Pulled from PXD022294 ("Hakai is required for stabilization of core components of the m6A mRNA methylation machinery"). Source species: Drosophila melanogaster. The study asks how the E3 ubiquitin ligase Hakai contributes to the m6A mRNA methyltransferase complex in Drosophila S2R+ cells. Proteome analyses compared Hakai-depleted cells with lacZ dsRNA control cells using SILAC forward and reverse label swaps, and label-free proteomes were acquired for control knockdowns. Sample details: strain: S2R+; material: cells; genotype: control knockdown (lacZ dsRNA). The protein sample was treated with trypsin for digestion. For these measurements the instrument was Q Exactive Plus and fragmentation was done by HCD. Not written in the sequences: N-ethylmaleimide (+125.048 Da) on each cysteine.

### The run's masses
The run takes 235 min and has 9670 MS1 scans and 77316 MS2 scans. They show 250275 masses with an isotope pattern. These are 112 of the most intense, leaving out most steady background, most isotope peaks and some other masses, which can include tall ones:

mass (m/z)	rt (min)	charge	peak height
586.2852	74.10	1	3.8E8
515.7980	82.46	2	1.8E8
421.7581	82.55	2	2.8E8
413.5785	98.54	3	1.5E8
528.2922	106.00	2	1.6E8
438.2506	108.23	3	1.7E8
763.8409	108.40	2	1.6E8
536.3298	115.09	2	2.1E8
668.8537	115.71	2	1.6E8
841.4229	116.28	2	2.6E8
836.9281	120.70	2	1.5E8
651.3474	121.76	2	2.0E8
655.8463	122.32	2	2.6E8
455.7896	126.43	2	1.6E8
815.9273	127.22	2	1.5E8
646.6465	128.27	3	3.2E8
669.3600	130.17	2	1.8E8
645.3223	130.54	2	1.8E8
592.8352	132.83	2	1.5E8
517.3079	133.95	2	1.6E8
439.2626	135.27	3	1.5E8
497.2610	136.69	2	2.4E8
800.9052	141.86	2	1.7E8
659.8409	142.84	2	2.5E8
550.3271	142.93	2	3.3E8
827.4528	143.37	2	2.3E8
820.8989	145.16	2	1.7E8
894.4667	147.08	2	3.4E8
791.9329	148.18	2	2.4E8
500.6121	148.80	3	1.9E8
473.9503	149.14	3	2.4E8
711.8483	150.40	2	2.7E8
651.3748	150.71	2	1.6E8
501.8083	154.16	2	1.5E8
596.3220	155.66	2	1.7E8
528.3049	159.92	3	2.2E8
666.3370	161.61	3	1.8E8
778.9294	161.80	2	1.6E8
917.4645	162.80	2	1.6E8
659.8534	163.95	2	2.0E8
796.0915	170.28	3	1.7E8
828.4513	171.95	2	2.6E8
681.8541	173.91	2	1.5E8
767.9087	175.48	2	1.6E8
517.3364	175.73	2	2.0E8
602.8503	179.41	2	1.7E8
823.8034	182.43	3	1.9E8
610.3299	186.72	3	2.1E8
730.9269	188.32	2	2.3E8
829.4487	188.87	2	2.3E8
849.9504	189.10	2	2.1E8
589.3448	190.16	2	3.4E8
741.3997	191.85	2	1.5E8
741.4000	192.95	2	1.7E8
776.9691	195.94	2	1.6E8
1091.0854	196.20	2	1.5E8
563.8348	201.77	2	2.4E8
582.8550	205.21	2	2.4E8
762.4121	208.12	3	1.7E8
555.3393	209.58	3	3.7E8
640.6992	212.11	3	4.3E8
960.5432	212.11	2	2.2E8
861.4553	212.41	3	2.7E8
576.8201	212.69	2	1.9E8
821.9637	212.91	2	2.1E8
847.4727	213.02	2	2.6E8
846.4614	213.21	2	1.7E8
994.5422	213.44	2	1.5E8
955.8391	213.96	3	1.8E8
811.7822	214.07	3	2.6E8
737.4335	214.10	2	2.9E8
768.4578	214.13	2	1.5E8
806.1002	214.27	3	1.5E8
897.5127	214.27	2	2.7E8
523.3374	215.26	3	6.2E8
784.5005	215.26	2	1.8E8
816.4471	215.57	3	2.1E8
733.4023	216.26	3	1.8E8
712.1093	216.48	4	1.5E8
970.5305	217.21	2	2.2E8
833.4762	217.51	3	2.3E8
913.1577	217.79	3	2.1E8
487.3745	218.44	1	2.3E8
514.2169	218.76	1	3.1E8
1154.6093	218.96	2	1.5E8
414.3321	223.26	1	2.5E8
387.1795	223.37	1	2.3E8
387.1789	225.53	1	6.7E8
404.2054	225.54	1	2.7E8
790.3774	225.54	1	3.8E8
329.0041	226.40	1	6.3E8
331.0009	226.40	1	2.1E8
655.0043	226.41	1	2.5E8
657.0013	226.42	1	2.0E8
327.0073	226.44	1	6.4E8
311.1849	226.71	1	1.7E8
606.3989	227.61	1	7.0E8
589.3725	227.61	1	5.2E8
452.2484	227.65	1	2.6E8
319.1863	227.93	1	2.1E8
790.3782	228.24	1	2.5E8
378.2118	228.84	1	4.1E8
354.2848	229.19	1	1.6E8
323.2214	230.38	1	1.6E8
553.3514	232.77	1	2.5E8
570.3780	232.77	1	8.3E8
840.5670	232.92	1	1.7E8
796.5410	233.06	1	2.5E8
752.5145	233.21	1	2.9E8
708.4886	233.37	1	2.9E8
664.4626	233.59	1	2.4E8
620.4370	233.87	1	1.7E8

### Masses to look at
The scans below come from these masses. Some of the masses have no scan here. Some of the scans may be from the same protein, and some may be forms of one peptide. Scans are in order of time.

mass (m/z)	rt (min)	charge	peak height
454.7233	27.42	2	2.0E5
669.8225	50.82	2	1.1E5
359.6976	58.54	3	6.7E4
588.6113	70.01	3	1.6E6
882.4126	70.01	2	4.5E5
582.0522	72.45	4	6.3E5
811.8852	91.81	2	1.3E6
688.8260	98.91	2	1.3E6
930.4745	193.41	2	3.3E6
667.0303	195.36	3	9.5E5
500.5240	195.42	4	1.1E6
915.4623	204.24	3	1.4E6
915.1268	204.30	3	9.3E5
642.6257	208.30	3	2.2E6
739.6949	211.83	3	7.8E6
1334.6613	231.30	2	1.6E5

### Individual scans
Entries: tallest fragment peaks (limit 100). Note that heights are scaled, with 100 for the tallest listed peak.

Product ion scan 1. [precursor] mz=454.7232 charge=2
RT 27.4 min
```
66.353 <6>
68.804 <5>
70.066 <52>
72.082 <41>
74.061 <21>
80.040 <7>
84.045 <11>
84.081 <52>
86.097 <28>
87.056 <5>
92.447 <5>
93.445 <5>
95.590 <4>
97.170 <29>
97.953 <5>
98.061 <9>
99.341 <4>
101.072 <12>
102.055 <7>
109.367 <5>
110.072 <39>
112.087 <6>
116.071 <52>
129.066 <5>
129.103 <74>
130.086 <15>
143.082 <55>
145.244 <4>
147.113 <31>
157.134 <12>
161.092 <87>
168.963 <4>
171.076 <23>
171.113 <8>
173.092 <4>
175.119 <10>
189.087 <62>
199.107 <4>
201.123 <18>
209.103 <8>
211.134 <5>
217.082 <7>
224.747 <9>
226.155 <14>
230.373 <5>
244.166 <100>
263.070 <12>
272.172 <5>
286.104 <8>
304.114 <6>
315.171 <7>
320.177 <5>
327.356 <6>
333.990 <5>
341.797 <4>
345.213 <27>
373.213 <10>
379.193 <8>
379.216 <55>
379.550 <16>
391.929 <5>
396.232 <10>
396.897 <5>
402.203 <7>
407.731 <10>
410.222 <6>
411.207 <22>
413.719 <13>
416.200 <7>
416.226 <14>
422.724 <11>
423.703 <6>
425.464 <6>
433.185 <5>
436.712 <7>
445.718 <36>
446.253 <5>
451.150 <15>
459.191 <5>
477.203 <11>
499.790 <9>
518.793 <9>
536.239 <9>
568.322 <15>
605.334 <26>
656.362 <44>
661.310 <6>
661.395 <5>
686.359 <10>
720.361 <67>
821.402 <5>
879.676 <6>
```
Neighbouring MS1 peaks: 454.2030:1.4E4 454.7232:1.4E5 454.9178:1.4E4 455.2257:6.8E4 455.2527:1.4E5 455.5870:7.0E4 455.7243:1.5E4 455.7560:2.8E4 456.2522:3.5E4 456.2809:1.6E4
Ion assignments: 147.11 y1 +K, 244.17 y2 +P, 345.21 y3 +T, 605.33 y5 +M[Oxidation]I, 720.36 y6 +D, 821.40 y7 +T, 411.21 y7²⁺, 189.09 b2 +ST, 304.11 b3 +D, 451.15 b4 +M[Oxidation], 129.10 y1-H2O, 130.09 y1-NH3, 226.16 y2-H2O, 656.36 y6-CH4SO, 402.20 y7-H2O²⁺, 171.08 b2-H2O, 286.10 b3-H2O, 161.09 a2, 422.72 precursor-CH4SO²⁺, 445.72 precursor-H2O²⁺, 477.20 TDM[Oxidation]I internal, 70.07 imm(P), 74.06 imm(T), 84.08 imm(K-NH3), 86.10 imm(L/I)
Candidate peptides:
* STDM[Oxidation]ITPK (confidence 0.99)

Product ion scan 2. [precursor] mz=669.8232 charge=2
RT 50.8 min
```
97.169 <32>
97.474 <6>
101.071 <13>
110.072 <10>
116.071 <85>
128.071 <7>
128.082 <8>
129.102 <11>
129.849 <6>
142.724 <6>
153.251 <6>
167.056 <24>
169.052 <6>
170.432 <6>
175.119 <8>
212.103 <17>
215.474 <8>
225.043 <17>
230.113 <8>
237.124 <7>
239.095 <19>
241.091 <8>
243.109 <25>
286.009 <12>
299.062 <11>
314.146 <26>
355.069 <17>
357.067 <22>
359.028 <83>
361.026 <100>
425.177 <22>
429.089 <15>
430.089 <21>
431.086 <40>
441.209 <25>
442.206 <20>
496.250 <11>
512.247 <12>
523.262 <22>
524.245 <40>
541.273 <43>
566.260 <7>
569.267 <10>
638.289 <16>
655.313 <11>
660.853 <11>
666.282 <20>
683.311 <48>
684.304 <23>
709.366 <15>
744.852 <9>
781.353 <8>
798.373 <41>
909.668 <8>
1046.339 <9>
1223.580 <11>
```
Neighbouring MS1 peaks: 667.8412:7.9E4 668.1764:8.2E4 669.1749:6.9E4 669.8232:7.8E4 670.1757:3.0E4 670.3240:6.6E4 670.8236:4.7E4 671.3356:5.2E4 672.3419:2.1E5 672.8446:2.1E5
Ion assignments: 116.07 y1 +P, 230.11 y2 +N, 798.37 y9, 243.11 b2 +QN, 314.15 b3 +A, 442.21 b4 +Q, 541.27 b5 +V, 709.37 b7 +PA, 1223.58 b13, 212.10 y2-H2O, 683.31 y8-H2O, 684.30 y8-NH3, 781.35 y9-NH3, 425.18 b4-NH3, 523.26 b5-H2O, 524.25 b5-NH3, 101.07 a1, 441.21 PASGQ internal, 512.25 PASGQA internal
Candidate peptides:
* QNAQVPASGQAGNP (confidence 0.99)

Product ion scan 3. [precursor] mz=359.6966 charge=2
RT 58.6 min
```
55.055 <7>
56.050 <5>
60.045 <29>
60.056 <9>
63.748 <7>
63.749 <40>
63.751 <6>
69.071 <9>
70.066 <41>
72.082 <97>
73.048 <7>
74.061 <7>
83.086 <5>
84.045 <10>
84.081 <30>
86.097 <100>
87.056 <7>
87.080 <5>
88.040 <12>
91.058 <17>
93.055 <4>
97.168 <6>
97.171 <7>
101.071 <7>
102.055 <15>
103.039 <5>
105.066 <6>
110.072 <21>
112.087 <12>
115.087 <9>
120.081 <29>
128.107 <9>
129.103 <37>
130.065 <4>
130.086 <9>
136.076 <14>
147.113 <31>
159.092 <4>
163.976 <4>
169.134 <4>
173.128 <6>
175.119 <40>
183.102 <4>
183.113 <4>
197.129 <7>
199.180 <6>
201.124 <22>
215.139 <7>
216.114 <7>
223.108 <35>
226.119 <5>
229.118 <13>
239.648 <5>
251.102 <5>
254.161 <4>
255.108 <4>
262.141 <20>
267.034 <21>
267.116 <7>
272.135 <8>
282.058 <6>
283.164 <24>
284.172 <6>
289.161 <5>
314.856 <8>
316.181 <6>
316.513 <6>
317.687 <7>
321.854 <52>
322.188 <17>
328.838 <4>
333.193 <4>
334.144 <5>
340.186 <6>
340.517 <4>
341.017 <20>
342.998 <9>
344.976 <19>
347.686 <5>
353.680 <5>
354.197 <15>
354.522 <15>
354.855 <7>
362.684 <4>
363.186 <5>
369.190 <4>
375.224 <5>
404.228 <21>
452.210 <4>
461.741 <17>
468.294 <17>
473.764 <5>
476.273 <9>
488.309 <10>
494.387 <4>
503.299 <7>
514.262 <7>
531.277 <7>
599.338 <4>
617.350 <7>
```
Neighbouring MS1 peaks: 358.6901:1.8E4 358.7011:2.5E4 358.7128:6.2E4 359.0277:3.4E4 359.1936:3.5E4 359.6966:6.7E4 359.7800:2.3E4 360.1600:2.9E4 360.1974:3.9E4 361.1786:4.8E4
Ion assignments: no ion series assigned
Candidate peptides: no confident match

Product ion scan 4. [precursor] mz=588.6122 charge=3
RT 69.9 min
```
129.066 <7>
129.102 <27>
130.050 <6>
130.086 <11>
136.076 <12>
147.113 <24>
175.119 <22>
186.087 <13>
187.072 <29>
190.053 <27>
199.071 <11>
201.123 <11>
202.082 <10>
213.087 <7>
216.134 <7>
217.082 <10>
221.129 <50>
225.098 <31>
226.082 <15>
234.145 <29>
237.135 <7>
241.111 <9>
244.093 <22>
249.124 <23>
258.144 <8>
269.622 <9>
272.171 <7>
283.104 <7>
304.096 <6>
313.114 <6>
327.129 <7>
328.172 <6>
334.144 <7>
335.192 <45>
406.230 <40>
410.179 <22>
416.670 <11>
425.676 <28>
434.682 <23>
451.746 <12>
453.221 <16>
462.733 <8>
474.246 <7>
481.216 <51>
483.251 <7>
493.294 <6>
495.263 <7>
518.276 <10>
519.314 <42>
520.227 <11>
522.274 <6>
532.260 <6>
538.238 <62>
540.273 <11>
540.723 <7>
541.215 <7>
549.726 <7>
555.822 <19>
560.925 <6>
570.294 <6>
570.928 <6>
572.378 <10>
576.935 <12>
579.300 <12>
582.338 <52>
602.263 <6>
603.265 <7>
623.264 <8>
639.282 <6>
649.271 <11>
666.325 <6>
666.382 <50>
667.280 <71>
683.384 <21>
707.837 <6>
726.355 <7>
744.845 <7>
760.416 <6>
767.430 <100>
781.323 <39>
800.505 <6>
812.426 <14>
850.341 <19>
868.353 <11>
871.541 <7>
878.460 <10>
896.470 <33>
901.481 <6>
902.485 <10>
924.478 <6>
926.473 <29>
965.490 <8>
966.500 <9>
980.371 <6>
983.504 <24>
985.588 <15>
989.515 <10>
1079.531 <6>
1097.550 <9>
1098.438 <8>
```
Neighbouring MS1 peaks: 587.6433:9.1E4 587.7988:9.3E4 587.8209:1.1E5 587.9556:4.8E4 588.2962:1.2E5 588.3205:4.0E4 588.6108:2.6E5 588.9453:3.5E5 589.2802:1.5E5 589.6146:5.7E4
Ion assignments: 147.11 y1 +K, 234.15 y2 +S, 335.19 y3 +T, 406.23 y4 +A, 519.31 y5 +I, 666.38 y6 +F, 767.43 y7 +T, 896.47 y8 +E, 983.50 y9 +S, 1097.55 y10 +N, 225.10 b2 +HS, 410.18 b5 +AGG, 481.22 b6 +A, 241.11 b6²⁺, 538.24 b7 +G, 269.62 b7²⁺, 667.28 b8 +E, 334.14 b8²⁺, 781.32 b9 +N, 868.35 b10 +S, 434.68 b10²⁺, 1098.44 b12 +ET, 549.73 b12²⁺, 623.26 b13²⁺ +F, 129.10 y1-H2O, 130.09 y1-NH3, 216.13 y2-H2O, 878.46 y8-H2O, 965.49 y9-H2O, 483.25 y9-H2O²⁺, 1079.53 y10-H2O, 540.27 y10-H2O²⁺, 520.23 b7-H2O, 649.27 b8-H2O, 850.34 b10-H2O, 425.68 b10-H2O²⁺, 980.37 b11-NH3, 540.72 b12-H2O²⁺, 541.22 b12-NH3²⁺, 453.22 a6, 639.28 a8, 129.07 AG internal, 186.09 AGG internal, 187.07 GE internal, 199.07 SE-H2O internal, 202.08 NS internal, 217.08 SE internal, 221.13 TF-CO internal, 226.08 EN-H2O internal, 244.09 EN internal, 249.12 TF internal, 966.50 y9-H2O M+1
Candidate peptides:
* HSAGGAGENSETFIATSK (confidence 0.99)

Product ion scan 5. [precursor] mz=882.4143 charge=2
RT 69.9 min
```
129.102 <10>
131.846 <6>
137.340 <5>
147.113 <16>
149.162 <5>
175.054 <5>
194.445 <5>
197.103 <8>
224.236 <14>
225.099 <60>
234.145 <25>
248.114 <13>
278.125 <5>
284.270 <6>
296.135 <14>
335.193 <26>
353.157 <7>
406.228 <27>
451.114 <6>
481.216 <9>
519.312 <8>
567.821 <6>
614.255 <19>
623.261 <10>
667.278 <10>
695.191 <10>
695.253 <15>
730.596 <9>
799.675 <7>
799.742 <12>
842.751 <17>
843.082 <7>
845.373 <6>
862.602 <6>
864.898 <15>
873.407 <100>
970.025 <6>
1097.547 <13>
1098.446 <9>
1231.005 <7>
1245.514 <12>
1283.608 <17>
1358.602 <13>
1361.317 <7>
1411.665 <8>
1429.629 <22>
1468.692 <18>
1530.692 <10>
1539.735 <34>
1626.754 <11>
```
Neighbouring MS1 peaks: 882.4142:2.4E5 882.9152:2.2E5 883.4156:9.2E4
The same neutral mass as scan 4, in a different charge state and at about the same time. Shared peaks include that scan's b12, b13²⁺, y1, y2, y3, y4, y5 and y10.
Ion assignments: 147.11 y1 +K, 234.15 y2 +S, 335.19 y3 +T, 406.23 y4 +A, 519.31 y5 +I, 1097.55 y10, 1283.61 y12 +GE, 1411.67 y14 +GA, 1468.69 y15 +G, 1539.74 y16 +A, 1626.75 y17 +S, 225.10 b2 +HS, 296.14 b3 +A, 353.16 b4 +G, 481.22 b6 +GA, 667.28 b8 +GE, 1098.45 b12, 1245.51 b13 +F, 623.26 b13²⁺, 1358.60 b14 +I, 1429.63 b15 +A, 1530.69 b16 +T, 129.10 y1-H2O, 278.13 b3-H2O, 614.26 b13-H2O²⁺, 197.10 a2, 873.41 precursor-H2O²⁺
Candidate peptides:
* HSAGGAGENSETFIATSK (confidence 0.99)

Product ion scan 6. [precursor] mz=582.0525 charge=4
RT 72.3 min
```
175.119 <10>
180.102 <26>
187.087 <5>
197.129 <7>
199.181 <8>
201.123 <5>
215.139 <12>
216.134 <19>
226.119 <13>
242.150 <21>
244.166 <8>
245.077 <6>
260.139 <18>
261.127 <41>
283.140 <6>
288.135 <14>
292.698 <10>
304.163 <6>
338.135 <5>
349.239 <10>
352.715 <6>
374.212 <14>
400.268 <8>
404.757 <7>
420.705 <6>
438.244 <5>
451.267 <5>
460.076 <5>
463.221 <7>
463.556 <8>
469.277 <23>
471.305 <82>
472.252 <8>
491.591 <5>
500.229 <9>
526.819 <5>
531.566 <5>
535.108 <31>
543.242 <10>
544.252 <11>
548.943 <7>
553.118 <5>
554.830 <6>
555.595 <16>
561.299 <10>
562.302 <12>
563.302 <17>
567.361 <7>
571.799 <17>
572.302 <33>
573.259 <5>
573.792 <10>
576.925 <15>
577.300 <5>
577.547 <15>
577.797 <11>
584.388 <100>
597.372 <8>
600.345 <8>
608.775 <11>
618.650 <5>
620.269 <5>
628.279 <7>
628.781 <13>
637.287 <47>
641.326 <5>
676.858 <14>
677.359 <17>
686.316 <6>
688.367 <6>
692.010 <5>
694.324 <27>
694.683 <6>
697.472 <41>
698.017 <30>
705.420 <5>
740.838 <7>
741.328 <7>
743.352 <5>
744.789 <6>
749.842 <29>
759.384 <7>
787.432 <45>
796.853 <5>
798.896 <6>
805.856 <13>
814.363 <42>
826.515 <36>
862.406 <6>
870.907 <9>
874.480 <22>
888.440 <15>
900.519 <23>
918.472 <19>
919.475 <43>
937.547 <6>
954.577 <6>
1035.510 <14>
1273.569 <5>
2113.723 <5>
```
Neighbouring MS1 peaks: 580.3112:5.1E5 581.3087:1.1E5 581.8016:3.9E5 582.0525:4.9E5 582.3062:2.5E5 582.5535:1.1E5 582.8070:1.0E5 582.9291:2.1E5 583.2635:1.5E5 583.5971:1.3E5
Ion assignments: no ion series assigned
Candidate peptides: no reliable match

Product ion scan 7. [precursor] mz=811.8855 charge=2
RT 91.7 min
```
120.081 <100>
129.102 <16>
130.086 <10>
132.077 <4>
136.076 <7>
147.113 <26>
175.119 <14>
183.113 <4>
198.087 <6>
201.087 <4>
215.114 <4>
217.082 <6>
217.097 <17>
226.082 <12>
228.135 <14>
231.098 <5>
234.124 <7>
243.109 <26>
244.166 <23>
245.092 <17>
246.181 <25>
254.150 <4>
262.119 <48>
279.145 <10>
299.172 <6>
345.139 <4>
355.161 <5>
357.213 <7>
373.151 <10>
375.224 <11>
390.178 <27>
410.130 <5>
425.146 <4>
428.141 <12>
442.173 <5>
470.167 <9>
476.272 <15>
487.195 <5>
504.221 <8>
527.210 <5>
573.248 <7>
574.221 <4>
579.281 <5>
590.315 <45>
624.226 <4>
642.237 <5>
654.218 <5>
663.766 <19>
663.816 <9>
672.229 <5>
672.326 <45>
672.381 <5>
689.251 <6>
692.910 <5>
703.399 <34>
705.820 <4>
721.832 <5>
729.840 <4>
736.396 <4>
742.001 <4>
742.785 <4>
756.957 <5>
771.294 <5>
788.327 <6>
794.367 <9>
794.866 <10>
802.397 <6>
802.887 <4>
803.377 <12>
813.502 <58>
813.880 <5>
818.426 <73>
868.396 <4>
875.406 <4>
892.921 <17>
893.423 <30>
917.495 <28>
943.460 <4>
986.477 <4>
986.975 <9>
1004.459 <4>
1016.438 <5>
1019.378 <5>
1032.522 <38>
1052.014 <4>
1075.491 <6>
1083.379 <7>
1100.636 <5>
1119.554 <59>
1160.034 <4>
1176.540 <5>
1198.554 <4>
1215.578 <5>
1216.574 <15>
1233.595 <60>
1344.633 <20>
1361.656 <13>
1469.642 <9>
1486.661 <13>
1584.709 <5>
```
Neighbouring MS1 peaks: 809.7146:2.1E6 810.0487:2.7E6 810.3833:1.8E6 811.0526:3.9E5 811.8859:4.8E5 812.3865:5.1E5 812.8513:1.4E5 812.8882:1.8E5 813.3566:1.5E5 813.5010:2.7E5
Ion assignments: 147.11 y1 +K, 246.18 y2 +V, 375.22 y3 +E, 476.27 y4 +T, 590.32 y5 +N, 703.40 y6 +I, 818.43 y7 +D, 917.50 y8 +V, 1032.52 y9 +D, 1119.55 y10 +S, 1233.60 y11 +N, 1361.66 y12 +Q, 262.12 b2 +FN, 390.18 b3 +Q, 504.22 b4 +N, 129.10 y1-H2O, 130.09 y1-NH3, 357.21 y3-H2O, 1215.58 y11-H2O, 1216.57 y11-NH3, 1344.63 y12-NH3, 672.33 y12-H2O²⁺, 729.84 y13-NH3²⁺, 245.09 b2-NH3, 373.15 b3-NH3, 487.20 b4-NH3, 574.22 b5-NH3, 689.25 b6-NH3, 788.33 b7-NH3, 1016.44 b9-NH3, 234.12 a2, 802.89 precursor-H2O²⁺, 803.38 precursor-NH3²⁺, 215.11 NQ-CO internal, 228.14 IN internal, 231.10 TE internal, 243.11 NQ internal, 345.14 NTE internal, 120.08 imm(F)
Candidate peptides:
* FNQNSDVDINTEVK (confidence 0.99)

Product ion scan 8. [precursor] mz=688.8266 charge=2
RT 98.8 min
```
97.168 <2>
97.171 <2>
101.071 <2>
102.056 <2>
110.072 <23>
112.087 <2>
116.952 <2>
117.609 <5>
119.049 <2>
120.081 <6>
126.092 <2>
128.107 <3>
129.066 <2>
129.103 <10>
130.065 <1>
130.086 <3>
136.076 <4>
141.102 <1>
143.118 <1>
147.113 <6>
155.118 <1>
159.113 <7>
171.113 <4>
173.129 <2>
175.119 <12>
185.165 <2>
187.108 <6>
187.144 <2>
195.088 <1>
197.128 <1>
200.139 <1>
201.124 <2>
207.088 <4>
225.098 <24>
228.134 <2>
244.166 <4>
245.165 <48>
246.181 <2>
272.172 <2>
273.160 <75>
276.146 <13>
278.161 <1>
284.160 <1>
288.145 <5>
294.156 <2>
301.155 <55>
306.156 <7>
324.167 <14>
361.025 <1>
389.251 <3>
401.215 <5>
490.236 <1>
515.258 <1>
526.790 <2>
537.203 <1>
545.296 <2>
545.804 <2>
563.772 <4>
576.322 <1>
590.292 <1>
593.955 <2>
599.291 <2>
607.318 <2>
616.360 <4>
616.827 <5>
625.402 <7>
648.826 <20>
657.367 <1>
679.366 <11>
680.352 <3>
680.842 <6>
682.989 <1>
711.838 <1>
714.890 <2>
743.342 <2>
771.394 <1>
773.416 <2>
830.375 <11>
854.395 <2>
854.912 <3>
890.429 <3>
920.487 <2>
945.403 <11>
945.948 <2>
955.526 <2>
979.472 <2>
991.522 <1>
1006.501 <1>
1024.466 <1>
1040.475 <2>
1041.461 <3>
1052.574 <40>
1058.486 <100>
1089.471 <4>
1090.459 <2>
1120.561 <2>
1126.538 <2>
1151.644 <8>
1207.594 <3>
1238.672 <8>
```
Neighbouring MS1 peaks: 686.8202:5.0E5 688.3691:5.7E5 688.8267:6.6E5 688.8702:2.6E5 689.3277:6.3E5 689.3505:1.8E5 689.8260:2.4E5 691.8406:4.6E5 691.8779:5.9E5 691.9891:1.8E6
Ion assignments: no ion series assigned
Candidate peptides: unidentified

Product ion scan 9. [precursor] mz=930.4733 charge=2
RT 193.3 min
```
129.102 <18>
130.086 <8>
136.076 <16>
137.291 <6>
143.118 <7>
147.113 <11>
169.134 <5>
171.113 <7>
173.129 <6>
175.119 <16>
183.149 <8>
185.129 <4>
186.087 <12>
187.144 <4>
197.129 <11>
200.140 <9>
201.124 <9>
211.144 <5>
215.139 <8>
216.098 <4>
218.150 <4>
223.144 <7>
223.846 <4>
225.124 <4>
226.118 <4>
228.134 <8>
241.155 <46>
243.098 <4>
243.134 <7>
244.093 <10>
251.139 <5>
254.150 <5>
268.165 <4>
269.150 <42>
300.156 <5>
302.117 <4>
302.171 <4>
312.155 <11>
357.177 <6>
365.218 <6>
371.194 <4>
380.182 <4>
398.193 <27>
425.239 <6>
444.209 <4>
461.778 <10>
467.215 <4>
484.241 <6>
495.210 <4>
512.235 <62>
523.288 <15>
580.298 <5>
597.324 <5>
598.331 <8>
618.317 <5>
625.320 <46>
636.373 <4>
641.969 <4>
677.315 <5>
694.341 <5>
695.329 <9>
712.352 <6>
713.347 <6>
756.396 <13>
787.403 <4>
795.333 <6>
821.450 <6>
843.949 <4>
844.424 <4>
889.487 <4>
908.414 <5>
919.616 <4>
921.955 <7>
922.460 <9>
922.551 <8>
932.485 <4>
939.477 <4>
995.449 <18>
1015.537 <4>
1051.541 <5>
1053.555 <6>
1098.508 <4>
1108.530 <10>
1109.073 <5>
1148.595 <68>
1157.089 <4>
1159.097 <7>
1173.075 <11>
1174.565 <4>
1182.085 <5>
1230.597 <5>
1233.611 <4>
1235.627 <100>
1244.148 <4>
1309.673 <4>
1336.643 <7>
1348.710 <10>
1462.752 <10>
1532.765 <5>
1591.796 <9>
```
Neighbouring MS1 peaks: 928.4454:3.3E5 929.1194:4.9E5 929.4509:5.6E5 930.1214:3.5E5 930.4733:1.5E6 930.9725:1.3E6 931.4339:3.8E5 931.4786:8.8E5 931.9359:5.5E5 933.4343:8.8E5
Ion assignments: no ion series assigned
Candidate peptides: unassigned

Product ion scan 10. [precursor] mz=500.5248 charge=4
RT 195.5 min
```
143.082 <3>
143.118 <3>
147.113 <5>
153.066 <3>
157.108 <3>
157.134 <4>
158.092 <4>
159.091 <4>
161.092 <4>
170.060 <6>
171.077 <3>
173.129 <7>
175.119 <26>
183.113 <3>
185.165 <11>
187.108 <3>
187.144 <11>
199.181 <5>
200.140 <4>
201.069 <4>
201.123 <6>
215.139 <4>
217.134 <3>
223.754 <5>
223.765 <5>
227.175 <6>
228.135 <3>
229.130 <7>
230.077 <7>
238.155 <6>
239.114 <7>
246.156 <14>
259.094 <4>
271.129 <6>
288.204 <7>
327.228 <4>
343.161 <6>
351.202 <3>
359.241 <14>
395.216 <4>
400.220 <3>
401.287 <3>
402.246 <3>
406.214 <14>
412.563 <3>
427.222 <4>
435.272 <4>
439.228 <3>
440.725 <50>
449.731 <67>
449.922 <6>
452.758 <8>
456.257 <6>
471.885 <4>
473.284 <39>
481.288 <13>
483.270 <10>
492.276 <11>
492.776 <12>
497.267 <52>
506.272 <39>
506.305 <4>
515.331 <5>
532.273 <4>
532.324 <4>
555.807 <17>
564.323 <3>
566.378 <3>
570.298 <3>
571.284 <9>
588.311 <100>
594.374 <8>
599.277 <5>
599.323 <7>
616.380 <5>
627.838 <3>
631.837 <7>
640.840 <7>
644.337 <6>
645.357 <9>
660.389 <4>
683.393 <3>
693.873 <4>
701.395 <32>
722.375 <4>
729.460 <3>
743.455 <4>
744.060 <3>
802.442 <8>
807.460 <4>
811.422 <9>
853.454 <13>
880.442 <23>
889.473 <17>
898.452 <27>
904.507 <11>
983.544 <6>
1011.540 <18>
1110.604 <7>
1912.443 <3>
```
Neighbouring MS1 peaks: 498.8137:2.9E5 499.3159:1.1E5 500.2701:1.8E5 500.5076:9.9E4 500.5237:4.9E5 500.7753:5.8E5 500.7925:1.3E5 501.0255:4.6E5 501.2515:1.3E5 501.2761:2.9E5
Ion assignments: 175.12 y1 +R, 246.16 y2 +A, 359.24 y3 +L, 473.28 y4 +N, 588.31 y5 +D, 701.40 y6 +L, 351.20 y6²⁺, 802.44 y7 +T, 889.47 y8 +S, 239.11 b2 +TH, 395.22 b3 +R, 811.42 b7, 406.21 b7²⁺, 898.45 b8 +S, 449.73 b8²⁺, 1011.54 b9 +I, 506.27 b9²⁺, 1110.60 b10 +V, 555.81 b10²⁺, 599.32 b11²⁺ +S, 157.11 y1-H2O, 158.09 y1-NH3, 229.13 y2-NH3, 456.26 y4-NH3, 570.30 y5-H2O, 571.28 y5-NH3, 722.38 b6-H2O, 880.44 b8-H2O, 440.73 b8-H2O²⁺, 497.27 b9-H2O²⁺, 640.84 b12-H2O²⁺, 983.54 a9, 173.13 SI-CO internal, 183.11 SI-H2O internal, 187.11 VS internal, 187.14 TL-CO internal, 200.14 NL-CO internal, 201.12 SI internal, 215.14 TL internal, 228.14 NL internal, 230.08 DN internal, 343.16 LDN internal
Candidate peptides:
* THRPTFASIVSTLDNLAR (confidence 0.99)
Likely co-fragmented peptide: RIPNIPFQMLLR/3 at m/z 499.96, with 288.20 y2, 401.29 y3, 481.29 b4, 594.37 b5, 660.39 y5, 807.46 y6, 904.51 y7

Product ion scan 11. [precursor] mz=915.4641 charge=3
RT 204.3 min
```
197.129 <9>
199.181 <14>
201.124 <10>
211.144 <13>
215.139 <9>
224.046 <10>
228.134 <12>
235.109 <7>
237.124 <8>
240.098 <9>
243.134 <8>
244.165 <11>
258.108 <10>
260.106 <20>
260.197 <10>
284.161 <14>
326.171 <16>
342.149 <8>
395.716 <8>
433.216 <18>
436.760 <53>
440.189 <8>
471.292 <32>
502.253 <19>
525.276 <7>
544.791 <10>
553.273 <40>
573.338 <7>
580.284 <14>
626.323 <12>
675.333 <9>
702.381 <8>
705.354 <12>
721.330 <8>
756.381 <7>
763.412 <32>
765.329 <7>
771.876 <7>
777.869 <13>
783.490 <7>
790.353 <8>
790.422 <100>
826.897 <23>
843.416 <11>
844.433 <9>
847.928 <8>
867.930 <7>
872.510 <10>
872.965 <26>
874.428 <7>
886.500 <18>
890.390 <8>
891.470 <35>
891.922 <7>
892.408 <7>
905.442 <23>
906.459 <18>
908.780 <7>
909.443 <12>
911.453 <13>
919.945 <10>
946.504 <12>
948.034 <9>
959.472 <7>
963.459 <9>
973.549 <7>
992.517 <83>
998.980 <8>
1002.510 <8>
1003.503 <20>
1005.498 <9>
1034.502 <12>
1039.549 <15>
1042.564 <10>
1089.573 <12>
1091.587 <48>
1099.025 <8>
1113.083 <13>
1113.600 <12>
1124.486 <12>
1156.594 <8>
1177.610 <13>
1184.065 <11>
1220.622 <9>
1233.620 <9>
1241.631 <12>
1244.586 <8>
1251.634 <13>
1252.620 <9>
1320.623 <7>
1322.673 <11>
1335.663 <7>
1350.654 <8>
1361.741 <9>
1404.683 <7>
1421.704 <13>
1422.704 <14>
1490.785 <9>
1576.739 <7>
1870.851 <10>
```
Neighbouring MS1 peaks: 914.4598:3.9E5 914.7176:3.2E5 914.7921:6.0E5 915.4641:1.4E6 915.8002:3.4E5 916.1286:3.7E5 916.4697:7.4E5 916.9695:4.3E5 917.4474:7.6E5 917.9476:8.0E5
Ion assignments: 433.22 y4, 580.28 y5 +F, 790.42 y7 +PL, 395.72 y7²⁺, 891.47 y8 +T, 992.52 y9 +T, 1091.59 y10 +V, 1220.62 y11 +E, 1421.70 y13 +SN, 440.19 b4, 553.27 b5 +L, 763.41 b7 +PL, 973.55 b9 +PL, 544.79 b10²⁺ +D, 1251.63 b11 +Y, 626.32 b11²⁺, 1322.67 b12 +A, 705.35 b13²⁺ +S, 826.90 b15²⁺ +NE, 1404.68 y13-NH3, 1233.62 b11-H2O, 525.28 a5, 326.17 PLD internal, 1422.70 y13 M+1
Candidate peptides:
* STNHLPLPLDYASNEVTTPLFGNSR isolated at M+1 (confidence 0.99)

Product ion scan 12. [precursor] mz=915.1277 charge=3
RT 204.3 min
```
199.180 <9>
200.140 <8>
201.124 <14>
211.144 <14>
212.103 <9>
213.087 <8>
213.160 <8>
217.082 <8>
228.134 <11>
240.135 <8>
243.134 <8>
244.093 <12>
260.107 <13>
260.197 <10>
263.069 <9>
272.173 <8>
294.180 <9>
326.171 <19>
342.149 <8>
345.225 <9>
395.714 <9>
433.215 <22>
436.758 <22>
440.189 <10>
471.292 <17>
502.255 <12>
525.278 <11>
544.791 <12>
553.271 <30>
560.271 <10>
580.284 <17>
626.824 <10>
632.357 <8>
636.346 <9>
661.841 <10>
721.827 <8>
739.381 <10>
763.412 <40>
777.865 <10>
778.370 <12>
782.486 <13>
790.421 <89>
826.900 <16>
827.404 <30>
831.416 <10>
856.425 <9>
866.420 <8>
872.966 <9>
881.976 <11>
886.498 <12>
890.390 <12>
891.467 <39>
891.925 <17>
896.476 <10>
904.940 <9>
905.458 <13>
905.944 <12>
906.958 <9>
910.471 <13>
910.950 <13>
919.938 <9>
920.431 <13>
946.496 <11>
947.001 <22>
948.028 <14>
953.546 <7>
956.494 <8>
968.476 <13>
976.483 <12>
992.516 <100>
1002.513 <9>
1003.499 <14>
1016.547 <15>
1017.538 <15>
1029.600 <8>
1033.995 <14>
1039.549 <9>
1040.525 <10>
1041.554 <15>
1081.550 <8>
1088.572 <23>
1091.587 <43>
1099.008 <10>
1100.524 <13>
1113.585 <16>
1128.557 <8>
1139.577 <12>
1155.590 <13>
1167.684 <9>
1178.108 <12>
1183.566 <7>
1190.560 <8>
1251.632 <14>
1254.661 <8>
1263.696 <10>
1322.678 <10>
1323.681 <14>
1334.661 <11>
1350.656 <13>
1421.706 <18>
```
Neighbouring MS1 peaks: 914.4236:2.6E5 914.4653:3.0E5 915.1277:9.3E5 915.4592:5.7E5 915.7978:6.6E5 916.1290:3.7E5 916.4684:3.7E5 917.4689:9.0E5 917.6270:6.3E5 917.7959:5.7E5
Ion assignments: 433.22 y4, 580.28 y5 +F, 790.42 y7 +PL, 395.71 y7²⁺, 891.47 y8 +T, 992.52 y9 +T, 1091.59 y10 +V, 1334.66 y12 +NE, 1421.71 y13 +S, 440.19 b4, 553.27 b5 +L, 763.41 b7 +PL, 1088.57 b10 +PLD, 544.79 b10²⁺, 1251.63 b11 +Y, 1322.68 b12 +A, 661.84 b12²⁺, 826.90 b15²⁺ +SNE, 968.48 b18-H2O²⁺, 525.28 a5, 326.17 PLD internal, 560.27 PLDYA internal, 827.40 b15²⁺ M+1, 1323.68 b12 M+1
Candidate peptides:
* STNHLPLPLDYASNEVTTPLFGNSR (confidence 0.99)

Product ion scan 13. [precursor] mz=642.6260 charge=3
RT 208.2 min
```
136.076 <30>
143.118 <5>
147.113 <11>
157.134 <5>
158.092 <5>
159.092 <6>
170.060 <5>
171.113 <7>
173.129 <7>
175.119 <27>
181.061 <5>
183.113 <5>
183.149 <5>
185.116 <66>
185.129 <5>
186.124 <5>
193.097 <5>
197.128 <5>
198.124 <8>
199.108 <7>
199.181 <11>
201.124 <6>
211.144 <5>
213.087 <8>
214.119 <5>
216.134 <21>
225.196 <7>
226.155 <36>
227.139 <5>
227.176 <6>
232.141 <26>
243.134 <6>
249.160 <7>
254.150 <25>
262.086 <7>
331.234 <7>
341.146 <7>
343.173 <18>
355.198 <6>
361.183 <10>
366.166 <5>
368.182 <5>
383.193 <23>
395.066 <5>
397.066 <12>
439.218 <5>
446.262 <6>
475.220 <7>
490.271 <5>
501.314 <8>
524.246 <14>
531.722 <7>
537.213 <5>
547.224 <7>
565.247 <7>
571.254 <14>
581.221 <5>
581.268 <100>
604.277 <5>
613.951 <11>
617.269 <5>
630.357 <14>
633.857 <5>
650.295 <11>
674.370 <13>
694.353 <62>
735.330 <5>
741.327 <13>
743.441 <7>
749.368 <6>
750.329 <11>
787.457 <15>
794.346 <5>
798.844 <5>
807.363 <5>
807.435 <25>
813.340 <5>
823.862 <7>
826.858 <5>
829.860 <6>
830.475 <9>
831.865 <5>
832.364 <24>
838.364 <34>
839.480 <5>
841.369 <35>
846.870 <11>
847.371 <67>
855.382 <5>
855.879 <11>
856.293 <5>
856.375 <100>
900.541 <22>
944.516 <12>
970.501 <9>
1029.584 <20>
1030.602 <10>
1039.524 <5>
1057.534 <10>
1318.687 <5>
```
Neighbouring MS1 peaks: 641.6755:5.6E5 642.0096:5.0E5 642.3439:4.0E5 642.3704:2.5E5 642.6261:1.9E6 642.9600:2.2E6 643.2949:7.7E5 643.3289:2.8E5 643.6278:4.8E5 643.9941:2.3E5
Ion assignments: no ion series assigned
Candidate peptides: not identified

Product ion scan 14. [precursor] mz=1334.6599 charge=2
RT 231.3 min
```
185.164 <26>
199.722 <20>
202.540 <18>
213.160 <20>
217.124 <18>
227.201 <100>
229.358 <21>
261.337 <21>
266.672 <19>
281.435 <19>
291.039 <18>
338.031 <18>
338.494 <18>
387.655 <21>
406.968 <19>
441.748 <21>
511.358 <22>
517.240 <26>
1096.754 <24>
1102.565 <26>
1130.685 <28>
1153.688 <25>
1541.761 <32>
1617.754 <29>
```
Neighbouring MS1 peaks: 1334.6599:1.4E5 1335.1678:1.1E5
Ion assignments: no ion series assigned
Candidate peptides: no confident match

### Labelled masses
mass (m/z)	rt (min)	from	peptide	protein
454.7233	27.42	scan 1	STDM[Oxidation]ITPK	HisT
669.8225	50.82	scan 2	QNAQVPASGQAGNP	HisT
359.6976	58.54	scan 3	no label	-
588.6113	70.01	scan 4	HSAGGAGENSETFIATSK	HisT
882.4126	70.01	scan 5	HSAGGAGENSETFIATSK	HisT
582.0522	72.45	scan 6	no label	-
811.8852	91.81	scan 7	FNQNSDVDINTEVK	Eph
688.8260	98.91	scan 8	no label	-
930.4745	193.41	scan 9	no label	-
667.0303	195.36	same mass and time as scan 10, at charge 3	THRPTFASIVSTLDNLAR	Eph
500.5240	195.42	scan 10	THRPTFASIVSTLDNLAR	Eph
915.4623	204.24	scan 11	STNHLPLPLDYASNEVTTPLFGNSR isolated at M+1	Eph
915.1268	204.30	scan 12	STNHLPLPLDYASNEVTTPLFGNSR	Eph
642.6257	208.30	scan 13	no label	-
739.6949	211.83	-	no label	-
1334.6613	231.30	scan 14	no label	-

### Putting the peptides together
- Scans 1, 2, 4 and 5: 3 peptides of Choline/ethanolamine transporter FLVCR1 (HisT, Q7K1D7). These scans cover residues 5-30 and 469-482 of its 482 residues.
- Scans 7, 10, 11 and 12: 3 peptides of receptor protein-tyrosine kinase (Eph, Q9Y1J0). These scans cover residues 216-229, 674-698 and 971-988 of its 1080 residues.